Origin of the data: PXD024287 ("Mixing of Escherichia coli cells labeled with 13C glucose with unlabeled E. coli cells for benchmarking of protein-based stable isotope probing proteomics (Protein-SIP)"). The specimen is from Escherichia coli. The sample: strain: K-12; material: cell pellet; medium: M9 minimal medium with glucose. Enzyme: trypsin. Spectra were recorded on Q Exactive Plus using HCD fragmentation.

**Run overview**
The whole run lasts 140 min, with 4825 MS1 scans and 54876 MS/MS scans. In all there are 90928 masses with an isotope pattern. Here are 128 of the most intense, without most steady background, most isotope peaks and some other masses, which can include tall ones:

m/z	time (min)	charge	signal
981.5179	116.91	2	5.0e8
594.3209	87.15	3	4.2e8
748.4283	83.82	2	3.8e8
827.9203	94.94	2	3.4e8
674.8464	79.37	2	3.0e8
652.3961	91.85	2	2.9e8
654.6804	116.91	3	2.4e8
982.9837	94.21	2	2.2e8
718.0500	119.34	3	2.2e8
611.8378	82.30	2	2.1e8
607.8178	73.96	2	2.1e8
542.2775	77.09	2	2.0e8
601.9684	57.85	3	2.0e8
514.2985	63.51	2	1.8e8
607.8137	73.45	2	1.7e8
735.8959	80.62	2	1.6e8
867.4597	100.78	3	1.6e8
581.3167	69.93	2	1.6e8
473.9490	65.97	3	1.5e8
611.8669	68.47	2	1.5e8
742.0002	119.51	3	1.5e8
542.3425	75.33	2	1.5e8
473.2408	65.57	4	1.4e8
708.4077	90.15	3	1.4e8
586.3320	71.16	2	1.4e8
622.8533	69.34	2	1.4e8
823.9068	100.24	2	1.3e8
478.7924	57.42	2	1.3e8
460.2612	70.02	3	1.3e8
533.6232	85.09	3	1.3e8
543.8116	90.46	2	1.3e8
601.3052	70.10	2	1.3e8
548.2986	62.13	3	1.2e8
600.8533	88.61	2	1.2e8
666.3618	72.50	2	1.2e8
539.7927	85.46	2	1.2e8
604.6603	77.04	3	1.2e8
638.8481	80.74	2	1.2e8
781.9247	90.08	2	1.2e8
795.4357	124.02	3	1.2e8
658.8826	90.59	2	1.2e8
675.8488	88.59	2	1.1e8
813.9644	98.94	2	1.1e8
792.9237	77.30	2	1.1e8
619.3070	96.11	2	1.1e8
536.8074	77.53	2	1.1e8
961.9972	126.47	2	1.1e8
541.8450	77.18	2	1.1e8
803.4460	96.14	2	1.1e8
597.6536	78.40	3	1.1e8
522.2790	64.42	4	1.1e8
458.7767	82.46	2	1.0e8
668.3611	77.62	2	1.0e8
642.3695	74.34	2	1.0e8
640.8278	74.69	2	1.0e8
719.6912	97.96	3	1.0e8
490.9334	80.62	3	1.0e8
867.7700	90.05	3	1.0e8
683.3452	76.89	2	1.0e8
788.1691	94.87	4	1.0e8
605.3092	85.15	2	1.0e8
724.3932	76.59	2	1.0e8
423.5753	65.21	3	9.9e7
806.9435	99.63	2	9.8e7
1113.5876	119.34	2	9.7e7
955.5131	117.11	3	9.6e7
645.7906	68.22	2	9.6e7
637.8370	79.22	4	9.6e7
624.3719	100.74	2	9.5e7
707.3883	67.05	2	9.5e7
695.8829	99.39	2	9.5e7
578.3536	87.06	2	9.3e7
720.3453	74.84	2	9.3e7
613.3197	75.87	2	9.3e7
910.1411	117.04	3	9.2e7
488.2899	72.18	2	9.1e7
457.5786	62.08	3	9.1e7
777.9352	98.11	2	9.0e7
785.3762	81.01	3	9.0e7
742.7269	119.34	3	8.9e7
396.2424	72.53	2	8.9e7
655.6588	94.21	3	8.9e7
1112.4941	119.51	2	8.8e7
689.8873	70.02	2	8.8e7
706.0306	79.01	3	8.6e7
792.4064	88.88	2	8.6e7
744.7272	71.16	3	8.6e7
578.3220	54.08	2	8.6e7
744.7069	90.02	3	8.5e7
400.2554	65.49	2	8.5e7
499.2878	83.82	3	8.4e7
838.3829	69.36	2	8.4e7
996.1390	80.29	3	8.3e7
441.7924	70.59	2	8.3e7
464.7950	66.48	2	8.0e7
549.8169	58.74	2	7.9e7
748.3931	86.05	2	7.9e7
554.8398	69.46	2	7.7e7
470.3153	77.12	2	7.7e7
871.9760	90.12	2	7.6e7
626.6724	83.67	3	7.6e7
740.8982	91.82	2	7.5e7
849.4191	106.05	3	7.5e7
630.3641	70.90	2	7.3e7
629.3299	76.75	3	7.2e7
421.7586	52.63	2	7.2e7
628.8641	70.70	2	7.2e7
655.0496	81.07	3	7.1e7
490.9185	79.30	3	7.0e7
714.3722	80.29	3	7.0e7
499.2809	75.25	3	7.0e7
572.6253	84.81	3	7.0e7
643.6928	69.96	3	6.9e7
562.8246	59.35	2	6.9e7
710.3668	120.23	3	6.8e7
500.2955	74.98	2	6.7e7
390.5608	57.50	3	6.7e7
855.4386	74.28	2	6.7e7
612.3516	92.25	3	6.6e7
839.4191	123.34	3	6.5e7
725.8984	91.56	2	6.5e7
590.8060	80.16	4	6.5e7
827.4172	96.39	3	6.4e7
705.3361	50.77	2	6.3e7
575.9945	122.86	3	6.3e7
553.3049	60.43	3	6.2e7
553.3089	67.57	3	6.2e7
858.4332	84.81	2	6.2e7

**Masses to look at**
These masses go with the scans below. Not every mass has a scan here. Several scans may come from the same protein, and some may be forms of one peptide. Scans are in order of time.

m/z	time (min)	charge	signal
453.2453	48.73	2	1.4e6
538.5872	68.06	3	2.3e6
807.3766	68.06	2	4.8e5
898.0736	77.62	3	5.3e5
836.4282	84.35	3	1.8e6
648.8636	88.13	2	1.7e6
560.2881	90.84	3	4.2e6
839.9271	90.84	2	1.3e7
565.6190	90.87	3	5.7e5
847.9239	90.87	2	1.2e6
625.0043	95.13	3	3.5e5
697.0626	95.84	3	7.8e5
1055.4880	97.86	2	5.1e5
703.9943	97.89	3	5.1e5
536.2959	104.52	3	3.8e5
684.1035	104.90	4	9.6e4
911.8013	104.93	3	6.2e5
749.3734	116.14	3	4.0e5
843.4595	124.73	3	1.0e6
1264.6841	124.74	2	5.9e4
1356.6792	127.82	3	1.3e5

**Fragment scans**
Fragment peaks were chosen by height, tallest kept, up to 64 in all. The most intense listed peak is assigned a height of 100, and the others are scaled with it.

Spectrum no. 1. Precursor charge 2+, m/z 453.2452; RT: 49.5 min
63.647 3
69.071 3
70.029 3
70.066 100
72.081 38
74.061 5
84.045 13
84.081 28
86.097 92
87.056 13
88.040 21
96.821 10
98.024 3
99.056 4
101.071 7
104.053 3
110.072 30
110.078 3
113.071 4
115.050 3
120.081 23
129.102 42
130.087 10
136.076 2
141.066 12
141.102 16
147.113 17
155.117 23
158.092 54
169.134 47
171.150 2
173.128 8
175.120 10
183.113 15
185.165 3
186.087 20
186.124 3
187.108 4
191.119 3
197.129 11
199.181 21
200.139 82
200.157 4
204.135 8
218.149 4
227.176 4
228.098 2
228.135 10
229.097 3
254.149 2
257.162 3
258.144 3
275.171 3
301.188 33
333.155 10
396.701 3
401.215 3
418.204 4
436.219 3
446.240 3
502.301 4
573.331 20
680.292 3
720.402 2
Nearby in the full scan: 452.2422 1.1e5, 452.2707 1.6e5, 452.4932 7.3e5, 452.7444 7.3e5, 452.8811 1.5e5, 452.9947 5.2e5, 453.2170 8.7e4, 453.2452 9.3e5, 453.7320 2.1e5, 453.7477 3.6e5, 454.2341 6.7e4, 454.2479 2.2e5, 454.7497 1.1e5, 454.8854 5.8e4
Explained peaks:
- y1 +K, 147.113
- y2 +Q, 275.171
- y4 +NL, 502.301
- y5 +A, 573.331
- y6 +F, 720.402
- b2 +NA, 186.087
- b3 +F, 333.155
- y1-H2O, 129.102
- y1-NH3, 130.087
- y2-H2O, 257.162
- y2-NH3, 258.144
- a1, 87.056
- a2, 158.092
- internal FANL, 446.240
- imm(Q-NH3), 84.045
- imm(K-NH3), 84.081
- imm(L/I), 86.097
- imm(Q), 101.071
- imm(F), 120.081
Assignment: NAFANLQK
Certainty: confident

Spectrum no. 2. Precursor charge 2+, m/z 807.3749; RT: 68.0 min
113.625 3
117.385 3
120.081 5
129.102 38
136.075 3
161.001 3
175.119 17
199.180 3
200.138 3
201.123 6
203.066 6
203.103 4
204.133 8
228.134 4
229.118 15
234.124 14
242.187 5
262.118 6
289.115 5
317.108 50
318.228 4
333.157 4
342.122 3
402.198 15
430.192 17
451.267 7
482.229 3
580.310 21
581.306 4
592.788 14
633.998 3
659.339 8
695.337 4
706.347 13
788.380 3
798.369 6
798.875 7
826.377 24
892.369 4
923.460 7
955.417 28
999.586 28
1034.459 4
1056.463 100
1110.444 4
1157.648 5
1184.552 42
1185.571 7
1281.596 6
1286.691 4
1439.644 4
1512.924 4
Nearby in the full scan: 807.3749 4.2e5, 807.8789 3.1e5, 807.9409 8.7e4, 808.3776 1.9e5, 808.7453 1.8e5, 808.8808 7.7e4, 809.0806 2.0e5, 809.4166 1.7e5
Explained peaks:
- y1 +R, 175.119
- y3 +YI, 451.267
- y4 +E, 580.310
- y5 +D, 695.337
- y6 +M, 826.377
- y7 +E, 955.417
- y8 +T, 1056.463
- y9 +K, 1184.552
- y9^2, 592.788
- y11^2 +NL, 706.347
- b2 +SD, 203.066
- b3 +N, 317.108
- b4 +L, 430.192
- b6 +KT, 659.339
- b7 +E, 788.380
- b9 +MD, 1034.459
- b12 +EYI, 1439.644
- a3, 289.115
- a4, 402.198
- parent-H2O^2, 798.369
- parent-NH3^2, 798.875
- internal NL-CO, 200.138
- internal NL, 228.134
- internal LK, 242.187
- imm(Y), 136.075
Assignment: SDNLKTEMDEYIR
Certainty: confident

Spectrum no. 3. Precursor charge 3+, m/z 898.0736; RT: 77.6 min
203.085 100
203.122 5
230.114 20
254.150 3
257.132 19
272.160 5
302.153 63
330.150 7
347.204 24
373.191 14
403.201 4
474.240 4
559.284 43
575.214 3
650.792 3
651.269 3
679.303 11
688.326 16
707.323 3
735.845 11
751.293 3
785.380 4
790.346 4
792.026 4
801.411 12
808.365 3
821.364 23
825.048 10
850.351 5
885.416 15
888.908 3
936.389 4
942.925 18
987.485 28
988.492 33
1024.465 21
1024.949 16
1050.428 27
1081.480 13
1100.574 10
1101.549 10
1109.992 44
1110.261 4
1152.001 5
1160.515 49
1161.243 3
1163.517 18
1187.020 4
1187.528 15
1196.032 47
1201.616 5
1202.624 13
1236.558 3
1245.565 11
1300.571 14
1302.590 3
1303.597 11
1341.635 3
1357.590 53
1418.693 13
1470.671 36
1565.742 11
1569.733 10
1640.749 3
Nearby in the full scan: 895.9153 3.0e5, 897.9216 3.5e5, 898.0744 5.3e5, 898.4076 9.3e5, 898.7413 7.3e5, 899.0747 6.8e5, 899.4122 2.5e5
Explained peaks:
- y3 +ATR, 347.204
- y6 +MND, 707.323
- y7 +N, 821.364
- y8 +D, 936.389
- y9 +N, 1050.428
- y10 +I, 1163.517
- y11 +H, 1300.571
- y11^2, 650.792
- y12 +G, 1357.590
- y12^2, 679.303
- y13 +I, 1470.671
- y13^2, 735.845
- y14 +V, 1569.733
- y14^2, 785.380
- y15 +A, 1640.749
- y16^2 +E, 885.416
- y17^2 +D, 942.925
- y18^2 +Y, 1024.465
- y19^2 +N, 1081.480
- y20^2 +G, 1109.992
- y21^2 +T, 1160.515
- y22^2 +A, 1196.032
- y23^2 +V, 1245.565
- b2 +AM, 203.085
- b3 +V, 302.153
- b4 +A, 373.191
- b5 +T, 474.240
- b8 +GNY, 808.365
- y21-NH3^2, 1152.001
- y22-H2O^2, 1187.020
- y22-NH3^2, 1187.528
- y23-H2O^2, 1236.558
- y24-NH3^2, 1302.590
- b8-H2O, 790.346
- internal VAT-H2O, 254.150
- internal VAT, 272.160
- internal MVAT, 403.201
Assignment: AMVATGNYDEAVIGHINDNMNDATR
Certainty: confident
Probable co-eluting peptide: TQM[Oxidation]SETIWLEPASER (2+, m/z 897.43): b2 230.114, y5 559.284, y6 688.326, y7 801.411, y8 987.485, y9 1100.574, y10 1201.616

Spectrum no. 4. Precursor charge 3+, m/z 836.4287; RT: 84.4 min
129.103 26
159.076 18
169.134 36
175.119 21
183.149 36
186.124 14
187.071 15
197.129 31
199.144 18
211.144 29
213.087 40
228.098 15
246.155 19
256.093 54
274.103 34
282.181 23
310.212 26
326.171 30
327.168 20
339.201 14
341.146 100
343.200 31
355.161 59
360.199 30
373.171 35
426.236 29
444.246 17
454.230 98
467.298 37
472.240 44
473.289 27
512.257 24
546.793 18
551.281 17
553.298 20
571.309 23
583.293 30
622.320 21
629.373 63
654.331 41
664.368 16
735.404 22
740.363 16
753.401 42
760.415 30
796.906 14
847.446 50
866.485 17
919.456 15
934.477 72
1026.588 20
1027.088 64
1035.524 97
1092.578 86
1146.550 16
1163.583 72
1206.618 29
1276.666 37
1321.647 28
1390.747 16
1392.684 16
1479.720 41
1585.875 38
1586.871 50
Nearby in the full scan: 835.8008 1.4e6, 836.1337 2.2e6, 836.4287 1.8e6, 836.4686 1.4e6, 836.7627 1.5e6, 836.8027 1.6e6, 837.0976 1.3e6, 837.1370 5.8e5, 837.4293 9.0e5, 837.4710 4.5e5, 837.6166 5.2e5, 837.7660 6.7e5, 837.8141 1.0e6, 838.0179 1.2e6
Explained peaks:
- y1 +R, 175.119
- y2 +A, 246.155
- y4 +HE, 512.257
- y5 +A, 583.293
- y6 +A, 654.331
- y7 +V, 753.401
- y8 +I, 866.485
- y10 +PE, 1092.578
- y10^2, 546.793
- y11 +N, 1206.618
- y12 +D, 1321.647
- y13 +A, 1392.684
- y14 +S, 1479.720
- y14^2, 740.363
- y15^2 +I, 796.906
- y18^2 +SSA, 919.456
- b2 +DA, 187.071
- b3 +S, 274.103
- b4 +V, 373.171
- b5 +V, 472.240
- b6 +V, 571.309
- b3-H2O, 256.093
- b4-H2O, 355.161
- b5-H2O, 454.230
- b6-H2O, 553.298
- a2, 159.076
- a5, 444.246
- internal VV, 199.144
- internal NPE, 341.146
- internal AISA, 343.200
Assignment: DASVVVVSSAISADNPEIVAAHEAR
Certainty: confident
Probable co-eluting peptide: LPDQPLAGKPVLIQTSSMGVIGGAR (3+, m/z 835.80): b2 211.144, b3 326.171, y4 360.199, b5 551.281, y7 629.373, b6 664.368, b7 735.404, y8 760.415, y9 847.446, y10 934.477, y11 1035.524, y12 1163.583, y13 1276.666, y16 1585.875

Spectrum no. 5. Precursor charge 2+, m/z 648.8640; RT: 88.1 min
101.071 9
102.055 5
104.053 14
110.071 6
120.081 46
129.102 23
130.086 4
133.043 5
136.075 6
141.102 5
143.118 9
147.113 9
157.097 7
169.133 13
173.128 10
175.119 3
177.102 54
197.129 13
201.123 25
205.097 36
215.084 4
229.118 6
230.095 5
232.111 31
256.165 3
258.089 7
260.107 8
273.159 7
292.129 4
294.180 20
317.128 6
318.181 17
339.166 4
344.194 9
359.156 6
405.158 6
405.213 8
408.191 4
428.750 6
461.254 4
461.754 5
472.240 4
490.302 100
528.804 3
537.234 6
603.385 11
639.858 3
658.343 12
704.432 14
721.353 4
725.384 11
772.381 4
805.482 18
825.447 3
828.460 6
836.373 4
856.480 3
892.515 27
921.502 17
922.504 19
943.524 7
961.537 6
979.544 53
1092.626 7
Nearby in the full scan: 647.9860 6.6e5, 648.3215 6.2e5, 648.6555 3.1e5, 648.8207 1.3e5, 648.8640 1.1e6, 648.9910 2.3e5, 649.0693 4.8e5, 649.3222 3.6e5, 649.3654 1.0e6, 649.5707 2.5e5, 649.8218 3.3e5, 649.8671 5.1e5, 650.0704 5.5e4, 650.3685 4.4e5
Explained peaks:
- y1 +K, 147.113
- y2 +F, 294.180
- y4 +PV, 490.302
- y5 +I, 603.385
- y6 +T, 704.432
- y7 +T, 805.482
- y8 +S, 892.515
- y9 +S, 979.544
- y10 +I, 1092.626
- b2 +GF, 205.097
- b3 +I, 318.181
- b4 +S, 405.213
- y1-H2O, 129.102
- y1-NH3, 130.086
- y9-H2O, 961.537
- a2, 177.102
- parent-H2O^2, 639.858
- internal PV-CO, 169.133
- internal IS-CO, 173.128
- internal PV, 197.129
- internal IS, 201.123
- internal PVF, 344.194
- imm(F), 120.081
Assignment: GFISSTTIPVFK
Certainty: confident

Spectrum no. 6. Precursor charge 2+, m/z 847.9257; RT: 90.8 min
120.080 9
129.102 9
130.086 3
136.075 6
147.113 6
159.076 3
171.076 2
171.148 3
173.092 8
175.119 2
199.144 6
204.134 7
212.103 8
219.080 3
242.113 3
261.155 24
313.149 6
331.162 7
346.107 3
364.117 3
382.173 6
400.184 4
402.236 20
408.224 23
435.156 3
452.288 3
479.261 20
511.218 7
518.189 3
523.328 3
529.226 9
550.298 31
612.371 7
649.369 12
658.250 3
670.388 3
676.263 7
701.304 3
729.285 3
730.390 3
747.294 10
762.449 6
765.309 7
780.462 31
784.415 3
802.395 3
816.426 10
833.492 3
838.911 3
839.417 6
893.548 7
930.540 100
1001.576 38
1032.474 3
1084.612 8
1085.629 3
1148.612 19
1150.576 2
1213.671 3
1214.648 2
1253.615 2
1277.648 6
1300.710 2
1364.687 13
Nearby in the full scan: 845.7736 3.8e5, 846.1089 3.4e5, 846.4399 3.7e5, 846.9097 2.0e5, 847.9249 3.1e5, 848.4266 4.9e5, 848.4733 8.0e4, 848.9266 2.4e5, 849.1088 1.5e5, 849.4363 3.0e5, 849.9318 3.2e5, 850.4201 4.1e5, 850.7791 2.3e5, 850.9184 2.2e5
Explained peaks:
- y1 +K, 147.113
- y2 +G, 204.134
- y3 +G, 261.155
- y4 +F, 408.224
- y5 +A, 479.261
- y6 +A, 550.298
- y7 +V, 649.369
- y8 +L, 762.449
- y9 +A, 833.492
- y10 +P, 930.540
- y11 +A, 1001.576
- y12 +M[Oxidation], 1148.612
- y13 +E, 1277.648
- y14 +S, 1364.687
- b2 +AT, 173.092
- b4 +GT, 331.162
- b8, 765.309
- y1-H2O, 129.102
- y1-NH3, 130.086
- y12-CH4SO, 1084.612
- b3-H2O, 212.103
- b4-H2O, 313.149
- b5-H2O, 400.184
- b6-H2O, 529.226
- b7-H2O, 676.263
- b8-H2O, 747.294
- parent-H2O^2, 838.911
- parent-NH3^2, 839.417
- internal TG, 159.076
- internal M[Oxidation]A, 219.080
- internal SEM[Oxidation]-H2O, 346.107
- internal SEM[Oxidation], 364.117
- internal SEM[Oxidation]A, 435.156
- internal PALVA, 452.288
- imm(F), 120.080
Assignment: ATGTSEM[Oxidation]APALVAAFGGK
Certainty: confident

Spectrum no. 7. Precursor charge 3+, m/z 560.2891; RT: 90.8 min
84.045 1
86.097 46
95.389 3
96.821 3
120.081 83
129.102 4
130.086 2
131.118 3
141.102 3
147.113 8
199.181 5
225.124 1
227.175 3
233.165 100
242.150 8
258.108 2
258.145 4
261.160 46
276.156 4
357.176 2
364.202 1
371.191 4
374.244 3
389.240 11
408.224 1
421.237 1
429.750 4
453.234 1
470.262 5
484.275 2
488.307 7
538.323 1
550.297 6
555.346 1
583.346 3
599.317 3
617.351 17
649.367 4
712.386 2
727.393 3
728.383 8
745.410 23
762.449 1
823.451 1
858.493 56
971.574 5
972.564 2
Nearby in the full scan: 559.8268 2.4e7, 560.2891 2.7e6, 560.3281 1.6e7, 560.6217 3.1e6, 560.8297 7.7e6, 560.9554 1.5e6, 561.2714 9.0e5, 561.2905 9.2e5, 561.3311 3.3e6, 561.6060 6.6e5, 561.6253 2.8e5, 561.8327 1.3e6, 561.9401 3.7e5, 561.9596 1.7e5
Compared with scan 6, this peptide measures about 15.99 Da lighter. Shared peaks include that scan's y1, y3, y4, y6, y7 and y8.
Explained peaks:
- y1 +K, 147.113
- y3 +GG, 261.160
- y4 +F, 408.224
- y6 +AA, 550.297
- y7 +V, 649.367
- y8 +L, 762.449
- y1-H2O, 129.102
- y1-NH3, 130.086
- internal VAA, 242.150
- imm(E-H2O), 84.045
- imm(L/I), 86.097
- imm(F), 120.081
Assignment: ATGTSEMAPALVAAFGGK
Certainty: fairly confident
Probable co-eluting peptide: FLLQEVLEK (2+, m/z 559.83): y2 276.156, b3 374.244, y3 389.240, y4 488.307, y5 617.351, y6 745.410, y7 858.493, y8 971.574

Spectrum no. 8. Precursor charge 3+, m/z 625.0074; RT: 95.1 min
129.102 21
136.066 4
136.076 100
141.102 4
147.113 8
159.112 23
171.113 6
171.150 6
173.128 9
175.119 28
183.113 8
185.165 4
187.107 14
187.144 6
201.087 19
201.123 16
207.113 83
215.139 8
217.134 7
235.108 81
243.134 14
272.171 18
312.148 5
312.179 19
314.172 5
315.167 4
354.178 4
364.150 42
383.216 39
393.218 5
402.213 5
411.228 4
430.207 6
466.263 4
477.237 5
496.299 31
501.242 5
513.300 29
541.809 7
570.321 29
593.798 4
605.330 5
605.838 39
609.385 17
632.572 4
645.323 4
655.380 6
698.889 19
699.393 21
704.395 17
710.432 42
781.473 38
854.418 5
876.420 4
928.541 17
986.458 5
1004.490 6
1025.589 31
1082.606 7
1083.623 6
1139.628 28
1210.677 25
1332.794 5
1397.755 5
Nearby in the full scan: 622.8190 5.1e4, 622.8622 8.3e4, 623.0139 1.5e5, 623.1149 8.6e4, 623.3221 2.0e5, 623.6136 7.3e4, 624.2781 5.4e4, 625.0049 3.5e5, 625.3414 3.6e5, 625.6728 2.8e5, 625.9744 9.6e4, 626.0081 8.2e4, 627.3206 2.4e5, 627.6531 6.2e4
Explained peaks:
- y1 +R, 175.119
- y2 +H, 312.179
- y3 +A, 383.216
- y4 +L, 496.299
- y5 +L, 609.385
- y6 +T, 710.432
- y7 +A, 781.473
- y8 +F, 928.541
- y9 +P, 1025.589
- y9^2, 513.300
- y10 +G, 1082.606
- y10^2, 541.809
- y11 +G, 1139.628
- y11^2, 570.321
- y12 +A, 1210.677
- y12^2, 605.838
- y13^2 +V, 655.380
- y14^2 +S, 698.889
- b2 +YA, 235.108
- b3 +E, 364.150
- b4 +L, 477.237
- b6-H2O, 645.323
- a2, 207.113
- internal SV-CO, 159.112
- internal VA, 171.113
- internal LS-CO, 173.128
- internal LS-H2O, 183.113
- internal SV, 187.107
- internal TL-CO, 187.144
- internal AE, 201.087
- internal LS, 201.123
- internal TL, 215.139
- internal EL, 243.134
- internal AEL, 314.172
- internal SVAG, 315.167
- imm(Y), 136.076
- y14^2+i, 699.393
Assignment: YAELSVAGGPFATLLAHR
Certainty: fairly confident

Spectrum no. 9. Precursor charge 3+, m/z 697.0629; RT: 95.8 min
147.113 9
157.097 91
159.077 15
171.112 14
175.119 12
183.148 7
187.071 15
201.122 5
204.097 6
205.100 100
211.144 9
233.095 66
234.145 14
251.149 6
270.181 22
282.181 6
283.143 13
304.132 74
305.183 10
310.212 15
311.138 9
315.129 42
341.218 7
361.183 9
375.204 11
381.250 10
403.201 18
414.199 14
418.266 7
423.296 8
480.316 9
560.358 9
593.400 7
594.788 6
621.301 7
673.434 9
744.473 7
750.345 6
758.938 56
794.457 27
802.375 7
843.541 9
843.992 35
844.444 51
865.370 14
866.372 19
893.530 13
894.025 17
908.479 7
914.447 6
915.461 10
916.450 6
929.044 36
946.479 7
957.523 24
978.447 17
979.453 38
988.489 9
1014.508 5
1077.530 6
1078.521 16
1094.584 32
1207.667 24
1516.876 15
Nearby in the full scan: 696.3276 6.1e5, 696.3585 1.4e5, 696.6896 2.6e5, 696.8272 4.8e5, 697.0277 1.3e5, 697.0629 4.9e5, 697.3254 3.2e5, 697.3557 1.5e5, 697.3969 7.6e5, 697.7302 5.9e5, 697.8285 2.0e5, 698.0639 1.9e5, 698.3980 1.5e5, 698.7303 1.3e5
Explained peaks:
- y1 +K, 147.113
- y2 +S, 234.145
- y3 +A, 305.183
- y4 +I, 418.266
- y8, 844.444
- y9 +L, 957.523
- y10 +H, 1094.584
- y11 +L, 1207.667
- y14 +PLV, 1516.876
- y14^2, 758.938
- y15^2 +A, 794.457
- y16^2 +V, 843.992
- y17^2 +V, 893.530
- y18^2 +A, 929.044
- b2 +TM, 233.095
- b3 +A, 304.132
- b4 +V, 403.201
- y4-NH3^2, 201.122
- a2, 205.100
- a4, 375.204
- internal AS, 159.077
- internal AV, 171.112
- internal PL-CO, 183.148
- internal PL, 211.144
- internal LH, 251.149
- internal AVV, 270.181
- internal APL, 282.181
- internal PLV, 310.212
- internal AVVA, 341.218
- internal VAPL, 381.250
- internal PLVL, 423.296
- internal PLVLH, 560.358
- internal PLVLHL, 673.434
- y17^2+i, 894.025
Assignment: TMAVVAPLVLHLPAEEIASK
Certainty: confident

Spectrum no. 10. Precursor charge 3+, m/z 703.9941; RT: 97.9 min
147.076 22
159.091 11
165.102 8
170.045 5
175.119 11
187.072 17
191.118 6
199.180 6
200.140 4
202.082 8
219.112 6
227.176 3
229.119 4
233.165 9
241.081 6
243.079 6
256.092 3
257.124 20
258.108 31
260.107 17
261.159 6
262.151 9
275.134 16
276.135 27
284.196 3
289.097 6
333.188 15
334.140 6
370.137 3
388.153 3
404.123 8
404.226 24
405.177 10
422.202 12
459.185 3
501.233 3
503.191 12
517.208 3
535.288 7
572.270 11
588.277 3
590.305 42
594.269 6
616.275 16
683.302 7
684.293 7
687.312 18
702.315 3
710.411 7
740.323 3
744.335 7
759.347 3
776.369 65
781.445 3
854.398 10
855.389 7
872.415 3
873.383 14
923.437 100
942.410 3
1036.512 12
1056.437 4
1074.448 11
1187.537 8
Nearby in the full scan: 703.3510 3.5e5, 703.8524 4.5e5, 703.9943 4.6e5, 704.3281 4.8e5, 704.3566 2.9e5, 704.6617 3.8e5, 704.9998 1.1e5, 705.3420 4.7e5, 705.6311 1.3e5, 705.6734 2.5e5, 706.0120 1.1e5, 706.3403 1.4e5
Explained peaks:
- y1 +R, 175.119
- y2 +S, 262.151
- y3 +A, 333.188
- y4 +A, 404.226
- y5 +W, 590.305
- y7 +AD, 776.369
- y8 +F, 923.437
- y9 +I, 1036.512
- b2 +VC[Carbamidomethyl], 260.107
- b4 +QD, 503.191
- b5 +I, 616.275
- b6 +A, 687.312
- b7 +G, 744.335
- b8 +E, 873.383
- b10 +SN, 1074.448
- b11 +I, 1187.537
- y7-NH3, 759.347
- b10-H2O, 1056.437
- a5, 588.277
- internal GE, 187.072
- internal FA-CO, 191.118
- internal SN, 202.082
- internal FA, 219.112
- internal DI, 229.119
- internal IF-CO, 233.165
- internal AGE, 258.108
- internal IF, 261.159
- internal C[Carbamidomethyl]Q, 289.097
- internal FAD, 334.140
- internal C[Carbamidomethyl]QD, 404.123
- internal C[Carbamidomethyl]QDI, 517.208
- imm(W), 159.091
Assignment: VC[Carbamidomethyl]QDIAGESNIFADWAASR
Certainty: confident

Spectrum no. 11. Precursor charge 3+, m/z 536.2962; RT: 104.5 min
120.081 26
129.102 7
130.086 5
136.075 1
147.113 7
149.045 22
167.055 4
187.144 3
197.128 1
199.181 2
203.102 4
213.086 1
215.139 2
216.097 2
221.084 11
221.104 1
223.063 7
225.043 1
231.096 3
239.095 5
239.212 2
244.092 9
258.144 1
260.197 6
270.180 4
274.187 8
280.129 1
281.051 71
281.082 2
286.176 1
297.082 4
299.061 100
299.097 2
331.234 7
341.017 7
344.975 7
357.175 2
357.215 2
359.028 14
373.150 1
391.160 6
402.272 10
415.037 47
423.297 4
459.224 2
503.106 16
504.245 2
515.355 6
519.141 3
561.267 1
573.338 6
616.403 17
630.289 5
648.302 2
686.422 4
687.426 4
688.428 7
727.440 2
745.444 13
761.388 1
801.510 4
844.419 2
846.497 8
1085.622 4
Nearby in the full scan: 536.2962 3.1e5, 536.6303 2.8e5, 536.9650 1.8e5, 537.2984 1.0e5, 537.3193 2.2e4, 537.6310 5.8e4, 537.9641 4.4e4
Explained peaks: no ion series assigned
Assignment: no confident match

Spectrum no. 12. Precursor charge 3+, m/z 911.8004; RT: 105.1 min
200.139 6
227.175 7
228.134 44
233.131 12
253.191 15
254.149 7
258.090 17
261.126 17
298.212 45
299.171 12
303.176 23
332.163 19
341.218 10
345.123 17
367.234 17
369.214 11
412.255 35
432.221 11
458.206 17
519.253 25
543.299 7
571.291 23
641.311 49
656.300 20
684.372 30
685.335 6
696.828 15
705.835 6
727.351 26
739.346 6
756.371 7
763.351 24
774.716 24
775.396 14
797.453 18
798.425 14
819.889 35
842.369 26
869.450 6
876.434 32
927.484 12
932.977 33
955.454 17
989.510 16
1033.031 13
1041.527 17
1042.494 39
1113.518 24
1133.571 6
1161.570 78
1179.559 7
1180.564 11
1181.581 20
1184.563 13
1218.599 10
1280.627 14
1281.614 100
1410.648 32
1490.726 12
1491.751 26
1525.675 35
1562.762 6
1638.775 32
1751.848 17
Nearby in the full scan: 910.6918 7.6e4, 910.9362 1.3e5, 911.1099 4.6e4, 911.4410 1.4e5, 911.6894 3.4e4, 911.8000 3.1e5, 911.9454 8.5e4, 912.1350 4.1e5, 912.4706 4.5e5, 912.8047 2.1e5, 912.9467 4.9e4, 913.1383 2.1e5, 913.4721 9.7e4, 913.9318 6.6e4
Explained peaks:
- y2 +QR, 303.176
- y3 +E, 432.221
- y4 +S, 519.253
- y5 +H, 656.300
- y6 +A, 727.351
- y7 +D, 842.369
- y8 +L, 955.454
- y9 +S, 1042.494
- y10 +A, 1113.518
- y11 +A, 1184.563
- y12 +P, 1281.614
- y12^2, 641.311
- y13 +E, 1410.648
- y13^2, 705.835
- y14 +D, 1525.675
- y14^2, 763.351
- y15 +L, 1638.775
- y15^2, 819.889
- y16 +L, 1751.848
- y16^2, 876.434
- y17^2 +L, 932.977
- y18^2 +L, 989.510
- y19^2 +S, 1033.031
- y21^2 +PC[Carbamidomethyl], 1161.570
- y22^2 +N, 1218.599
- b3 +ALL, 298.212
- b4 +N, 412.255
- b7 +PC[Carbamidomethyl]S, 756.371
- b8 +L, 869.450
- y13-H2O^2, 696.828
- b7-NH3, 739.346
- internal LN-CO, 200.139
- internal LL, 227.175
- internal LN, 228.134
- internal PC[Carbamidomethyl], 258.090
- internal LLN, 341.218
- internal PC[Carbamidomethyl]S, 345.123
- internal PC[Carbamidomethyl]SL, 458.206
- internal PC[Carbamidomethyl]SLL, 571.291
- internal PC[Carbamidomethyl]SLLL, 684.372
Assignment: ALLNPC[Carbamidomethyl]SLLLLDEPAASLDAHSEQR
Certainty: confident

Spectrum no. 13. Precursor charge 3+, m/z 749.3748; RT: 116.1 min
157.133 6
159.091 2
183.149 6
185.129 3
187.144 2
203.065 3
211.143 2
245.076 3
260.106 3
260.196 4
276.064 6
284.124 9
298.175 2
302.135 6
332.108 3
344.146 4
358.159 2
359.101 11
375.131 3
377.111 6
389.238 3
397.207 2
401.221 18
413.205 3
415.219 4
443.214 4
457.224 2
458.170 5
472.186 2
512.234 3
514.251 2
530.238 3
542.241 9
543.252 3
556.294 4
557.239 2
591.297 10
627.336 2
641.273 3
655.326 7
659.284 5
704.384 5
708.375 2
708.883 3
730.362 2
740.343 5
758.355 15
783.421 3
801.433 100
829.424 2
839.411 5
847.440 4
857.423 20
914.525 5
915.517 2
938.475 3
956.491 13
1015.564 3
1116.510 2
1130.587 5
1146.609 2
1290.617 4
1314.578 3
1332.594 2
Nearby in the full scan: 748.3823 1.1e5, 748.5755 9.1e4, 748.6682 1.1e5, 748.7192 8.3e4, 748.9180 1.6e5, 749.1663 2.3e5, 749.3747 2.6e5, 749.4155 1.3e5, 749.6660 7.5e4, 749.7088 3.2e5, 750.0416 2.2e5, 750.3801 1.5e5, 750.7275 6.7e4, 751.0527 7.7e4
Explained peaks:
- y2 +IK, 260.196
- y3 +E, 389.238
- y5 +SD, 591.297
- y6 +L, 704.384
- y7 +P, 801.433
- y7^2, 401.221
- y8 +I, 914.525
- y9 +T, 1015.564
- y10 +D, 1130.587
- y11 +C[Carbamidomethyl], 1290.617
- b2 +N[Deamidated]S, 203.065
- b3 +V, 302.135
- b4 +I, 415.219
- b5 +D, 530.238
- b6 +E, 659.284
- b7 +V, 758.355
- b8 +V, 857.423
- b9 +V, 956.491
- b10 +C[Carbamidomethyl], 1116.510
- b12 +DT, 1332.594
- y7-H2O, 783.421
- b3-H2O, 284.124
- b4-H2O, 397.207
- b5-H2O, 512.234
- b6-H2O, 641.273
- b7-H2O, 740.343
- b8-H2O, 839.411
- b9-H2O, 938.475
- b12-H2O, 1314.578
- a7, 730.362
- a8, 829.424
- internal IP-CO, 183.149
- internal IP, 211.143
- internal DE, 245.076
- internal VC[Carbamidomethyl], 260.106
- internal C[Carbamidomethyl]D, 276.064
- internal PLS, 298.175
- internal SDE, 332.108
- internal DEV, 344.146
- internal IDE, 358.159
- internal C[Carbamidomethyl]DT-H2O, 359.101
- internal VC[Carbamidomethyl]D, 375.131
- internal C[Carbamidomethyl]DT, 377.111
- internal PLSD, 413.205
- internal DEVV, 443.214
- internal PLSDE, 542.241
- internal PLSDEI, 655.326
Assignment: N[Deamidated]SVIDEVVVC[Carbamidomethyl]DTIPLSDEIK
Certainty: confident

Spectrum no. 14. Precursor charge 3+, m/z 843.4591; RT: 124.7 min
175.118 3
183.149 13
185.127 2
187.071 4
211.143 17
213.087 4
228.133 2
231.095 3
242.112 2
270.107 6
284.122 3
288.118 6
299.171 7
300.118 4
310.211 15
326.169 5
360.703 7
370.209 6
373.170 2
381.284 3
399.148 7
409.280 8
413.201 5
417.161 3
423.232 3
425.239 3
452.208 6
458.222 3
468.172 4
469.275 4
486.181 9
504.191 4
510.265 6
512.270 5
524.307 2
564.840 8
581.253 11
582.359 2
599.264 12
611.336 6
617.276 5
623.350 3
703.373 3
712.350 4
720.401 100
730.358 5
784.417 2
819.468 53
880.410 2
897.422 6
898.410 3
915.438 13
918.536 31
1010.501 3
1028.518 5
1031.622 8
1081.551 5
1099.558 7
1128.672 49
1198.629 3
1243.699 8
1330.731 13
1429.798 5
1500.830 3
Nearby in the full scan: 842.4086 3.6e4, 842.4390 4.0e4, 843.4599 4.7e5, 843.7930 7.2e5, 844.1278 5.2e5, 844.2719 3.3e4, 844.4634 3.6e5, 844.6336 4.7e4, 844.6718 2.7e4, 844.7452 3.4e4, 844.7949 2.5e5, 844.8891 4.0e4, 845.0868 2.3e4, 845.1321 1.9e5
Explained peaks:
- y1 +R, 175.118
- y3 +FT, 423.232
- y4 +S, 510.265
- y5 +L, 623.350
- y6 +P, 720.401
- y6^2, 360.703
- y7 +V, 819.468
- y8 +V, 918.536
- y9 +L, 1031.622
- y10 +P, 1128.672
- y10^2, 564.840
- y11 +D, 1243.699
- y12 +S, 1330.731
- y13 +V, 1429.798
- y14 +A, 1500.830
- b2 +DA, 187.071
- b3 +T, 288.118
- b4 +E, 417.161
- b5 +S, 504.191
- b6 +I, 617.276
- b7 +I, 730.358
- b9 +NA, 915.438
- b10 +L, 1028.518
- b11 +A, 1099.558
- b12 +V, 1198.629
- y6-NH3, 703.373
- b3-H2O, 270.107
- b4-H2O, 399.148
- b5-H2O, 486.181
- b6-H2O, 599.264
- b7-H2O, 712.350
- b9-H2O, 897.422
- b9-NH3, 898.410
- b10-H2O, 1010.501
- b11-H2O, 1081.551
- internal PL-CO, 183.149
- internal AL, 185.127
- internal PL, 211.143
- internal DP, 213.087
- internal IN, 228.133
- internal TE, 231.095
- internal INA, 299.171
- internal SDP, 300.118
- internal PLV, 310.211
- internal DPL, 326.169
- internal NALA, 370.209
- internal AVSD, 373.170
- internal PLVV, 409.280
- internal SDPL, 413.201
- internal DPLV, 425.239
Assignment: DATESIINALAVSDPLVVPLSFTR
Certainty: confident

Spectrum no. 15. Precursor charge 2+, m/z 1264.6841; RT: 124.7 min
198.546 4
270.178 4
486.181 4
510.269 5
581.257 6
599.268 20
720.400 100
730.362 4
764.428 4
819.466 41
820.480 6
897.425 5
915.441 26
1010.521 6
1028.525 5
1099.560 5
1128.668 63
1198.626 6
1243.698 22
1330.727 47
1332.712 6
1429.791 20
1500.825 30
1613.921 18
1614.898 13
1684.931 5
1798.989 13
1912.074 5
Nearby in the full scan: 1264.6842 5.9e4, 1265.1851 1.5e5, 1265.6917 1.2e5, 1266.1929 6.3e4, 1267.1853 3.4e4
The same neutral mass as scan 14, in a different charge state and at about the same time. The peaks in common include scan 14's y4, y6, y7, y10, y11, y12, y13 and y14.
Explained peaks:
- y4, 510.269
- y6 +PL, 720.400
- y7 +V, 819.466
- y10 +PLV, 1128.668
- y11 +D, 1243.698
- y12 +S, 1330.727
- y13 +V, 1429.791
- y14 +A, 1500.825
- y15 +L, 1613.921
- y16 +A, 1684.931
- y17 +N, 1798.989
- y18 +I, 1912.074
- b7, 730.362
- b9 +NA, 915.441
- b10 +L, 1028.525
- b11 +A, 1099.560
- b12 +V, 1198.626
- b5-H2O, 486.181
- b6-H2O, 599.268
- b9-H2O, 897.425
- b10-H2O, 1010.521
Assignment: DATESIINALAVSDPLVVPLSFTR
Certainty: confident

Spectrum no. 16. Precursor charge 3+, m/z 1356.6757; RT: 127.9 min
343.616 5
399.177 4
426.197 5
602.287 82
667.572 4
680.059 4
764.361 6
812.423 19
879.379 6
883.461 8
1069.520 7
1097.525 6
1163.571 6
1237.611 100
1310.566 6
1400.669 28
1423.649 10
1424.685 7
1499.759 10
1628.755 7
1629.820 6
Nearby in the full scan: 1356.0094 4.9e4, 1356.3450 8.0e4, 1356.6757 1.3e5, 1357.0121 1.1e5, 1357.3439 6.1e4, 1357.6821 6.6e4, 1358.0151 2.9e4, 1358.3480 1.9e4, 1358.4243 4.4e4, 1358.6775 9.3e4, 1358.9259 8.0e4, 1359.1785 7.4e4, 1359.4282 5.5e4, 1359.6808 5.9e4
Explained peaks:
- y6, 602.287
- y8 +PI, 812.423
- y9 +A, 883.461
- y11 +GE, 1069.520
- y13 +PA, 1237.611
- y14 +Y, 1400.669
- y15 +V, 1499.759
- b6, 764.361
- b7 +D, 879.379
- internal PAGEA, 426.197
Assignment: TRDLYDDFANVLTQVDTLLMLEVYPAGEAPIPGADSR as its M+2 isotope
Certainty: leaning
Not ruled out: TRDLYDDFAN[Deamidated]VLTQVDTLLMLEVYPAGEAPIPGADSR as its M+1 isotope - doubtful
Deamidation and a 13C precursor both add about 1 Da.

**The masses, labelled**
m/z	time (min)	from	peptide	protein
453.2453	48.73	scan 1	NAFANLQK	ptsG
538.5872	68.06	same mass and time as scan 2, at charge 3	SDNLKTEMDEYIR	ptsG
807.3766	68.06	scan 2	SDNLKTEMDEYIR	ptsG
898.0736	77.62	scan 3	AMVATGNYDEAVIGHINDNMNDATR	traH
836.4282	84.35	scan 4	DASVVVVSSAISADNPEIVAAHEAR	murC
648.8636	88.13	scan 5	GFISSTTIPVFK	traH
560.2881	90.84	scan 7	ATGTSEMAPALVAAFGGK	ptsG
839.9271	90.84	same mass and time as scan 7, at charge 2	ATGTSEMAPALVAAFGGK	ptsG
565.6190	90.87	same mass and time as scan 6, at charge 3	ATGTSEM[Oxidation]APALVAAFGGK	ptsG
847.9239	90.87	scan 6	ATGTSEM[Oxidation]APALVAAFGGK	ptsG
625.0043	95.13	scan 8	YAELSVAGGPFATLLAHR	cydD
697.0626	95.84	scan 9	TMAVVAPLVLHLPAEEIASK	ptsG
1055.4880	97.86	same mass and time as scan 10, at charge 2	VC[Carbamidomethyl]QDIAGESNIFADWAASR	traH
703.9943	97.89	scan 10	VC[Carbamidomethyl]QDIAGESNIFADWAASR	traH
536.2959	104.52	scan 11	unlabelled	-
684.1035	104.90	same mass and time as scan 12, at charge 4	ALLNPC[Carbamidomethyl]SLLLLDEPAASLDAHSEQR	cydD
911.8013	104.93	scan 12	ALLNPC[Carbamidomethyl]SLLLLDEPAASLDAHSEQR	cydD
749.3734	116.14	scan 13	N[Deamidated]SVIDEVVVC[Carbamidomethyl]DTIPLSDEIK	prs
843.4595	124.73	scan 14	DATESIINALAVSDPLVVPLSFTR	yfdH
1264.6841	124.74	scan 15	DATESIINALAVSDPLVVPLSFTR	yfdH
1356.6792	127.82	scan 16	TRDLYDDFANVLTQVDTLLMLEVYPAGEAPIPGADSR as its M+2 isotope (uncertain)	murC

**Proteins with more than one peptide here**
- Scans 1, 2, 6, 7 and 9: 4 peptides of PTS system glucose-specific EIICB component (ptsG, P69788). These scans cover residues 4-11, 92-111, 395-412 and 463-475 of its 477 residues.
- Scans 3, 5 and 10: 3 peptides of Protein TraH (traH, P15069). These scans cover residues 173-191, 334-345 and 385-409 of its 458 residues.
- Scans 4 and 16: 2 peptides of UDP-N-acetylmuramate--L-alanine ligase (murC, P65471). These scans cover residues 78-102 and 387-423 of its 491 residues.
- Scans 8 and 12: 2 peptides of Glutathione/L-cysteine transport system ATP-binding/permease protein CydD (cydD, P29018). These scans cover residues 499-523 and 567-584 of its 588 residues.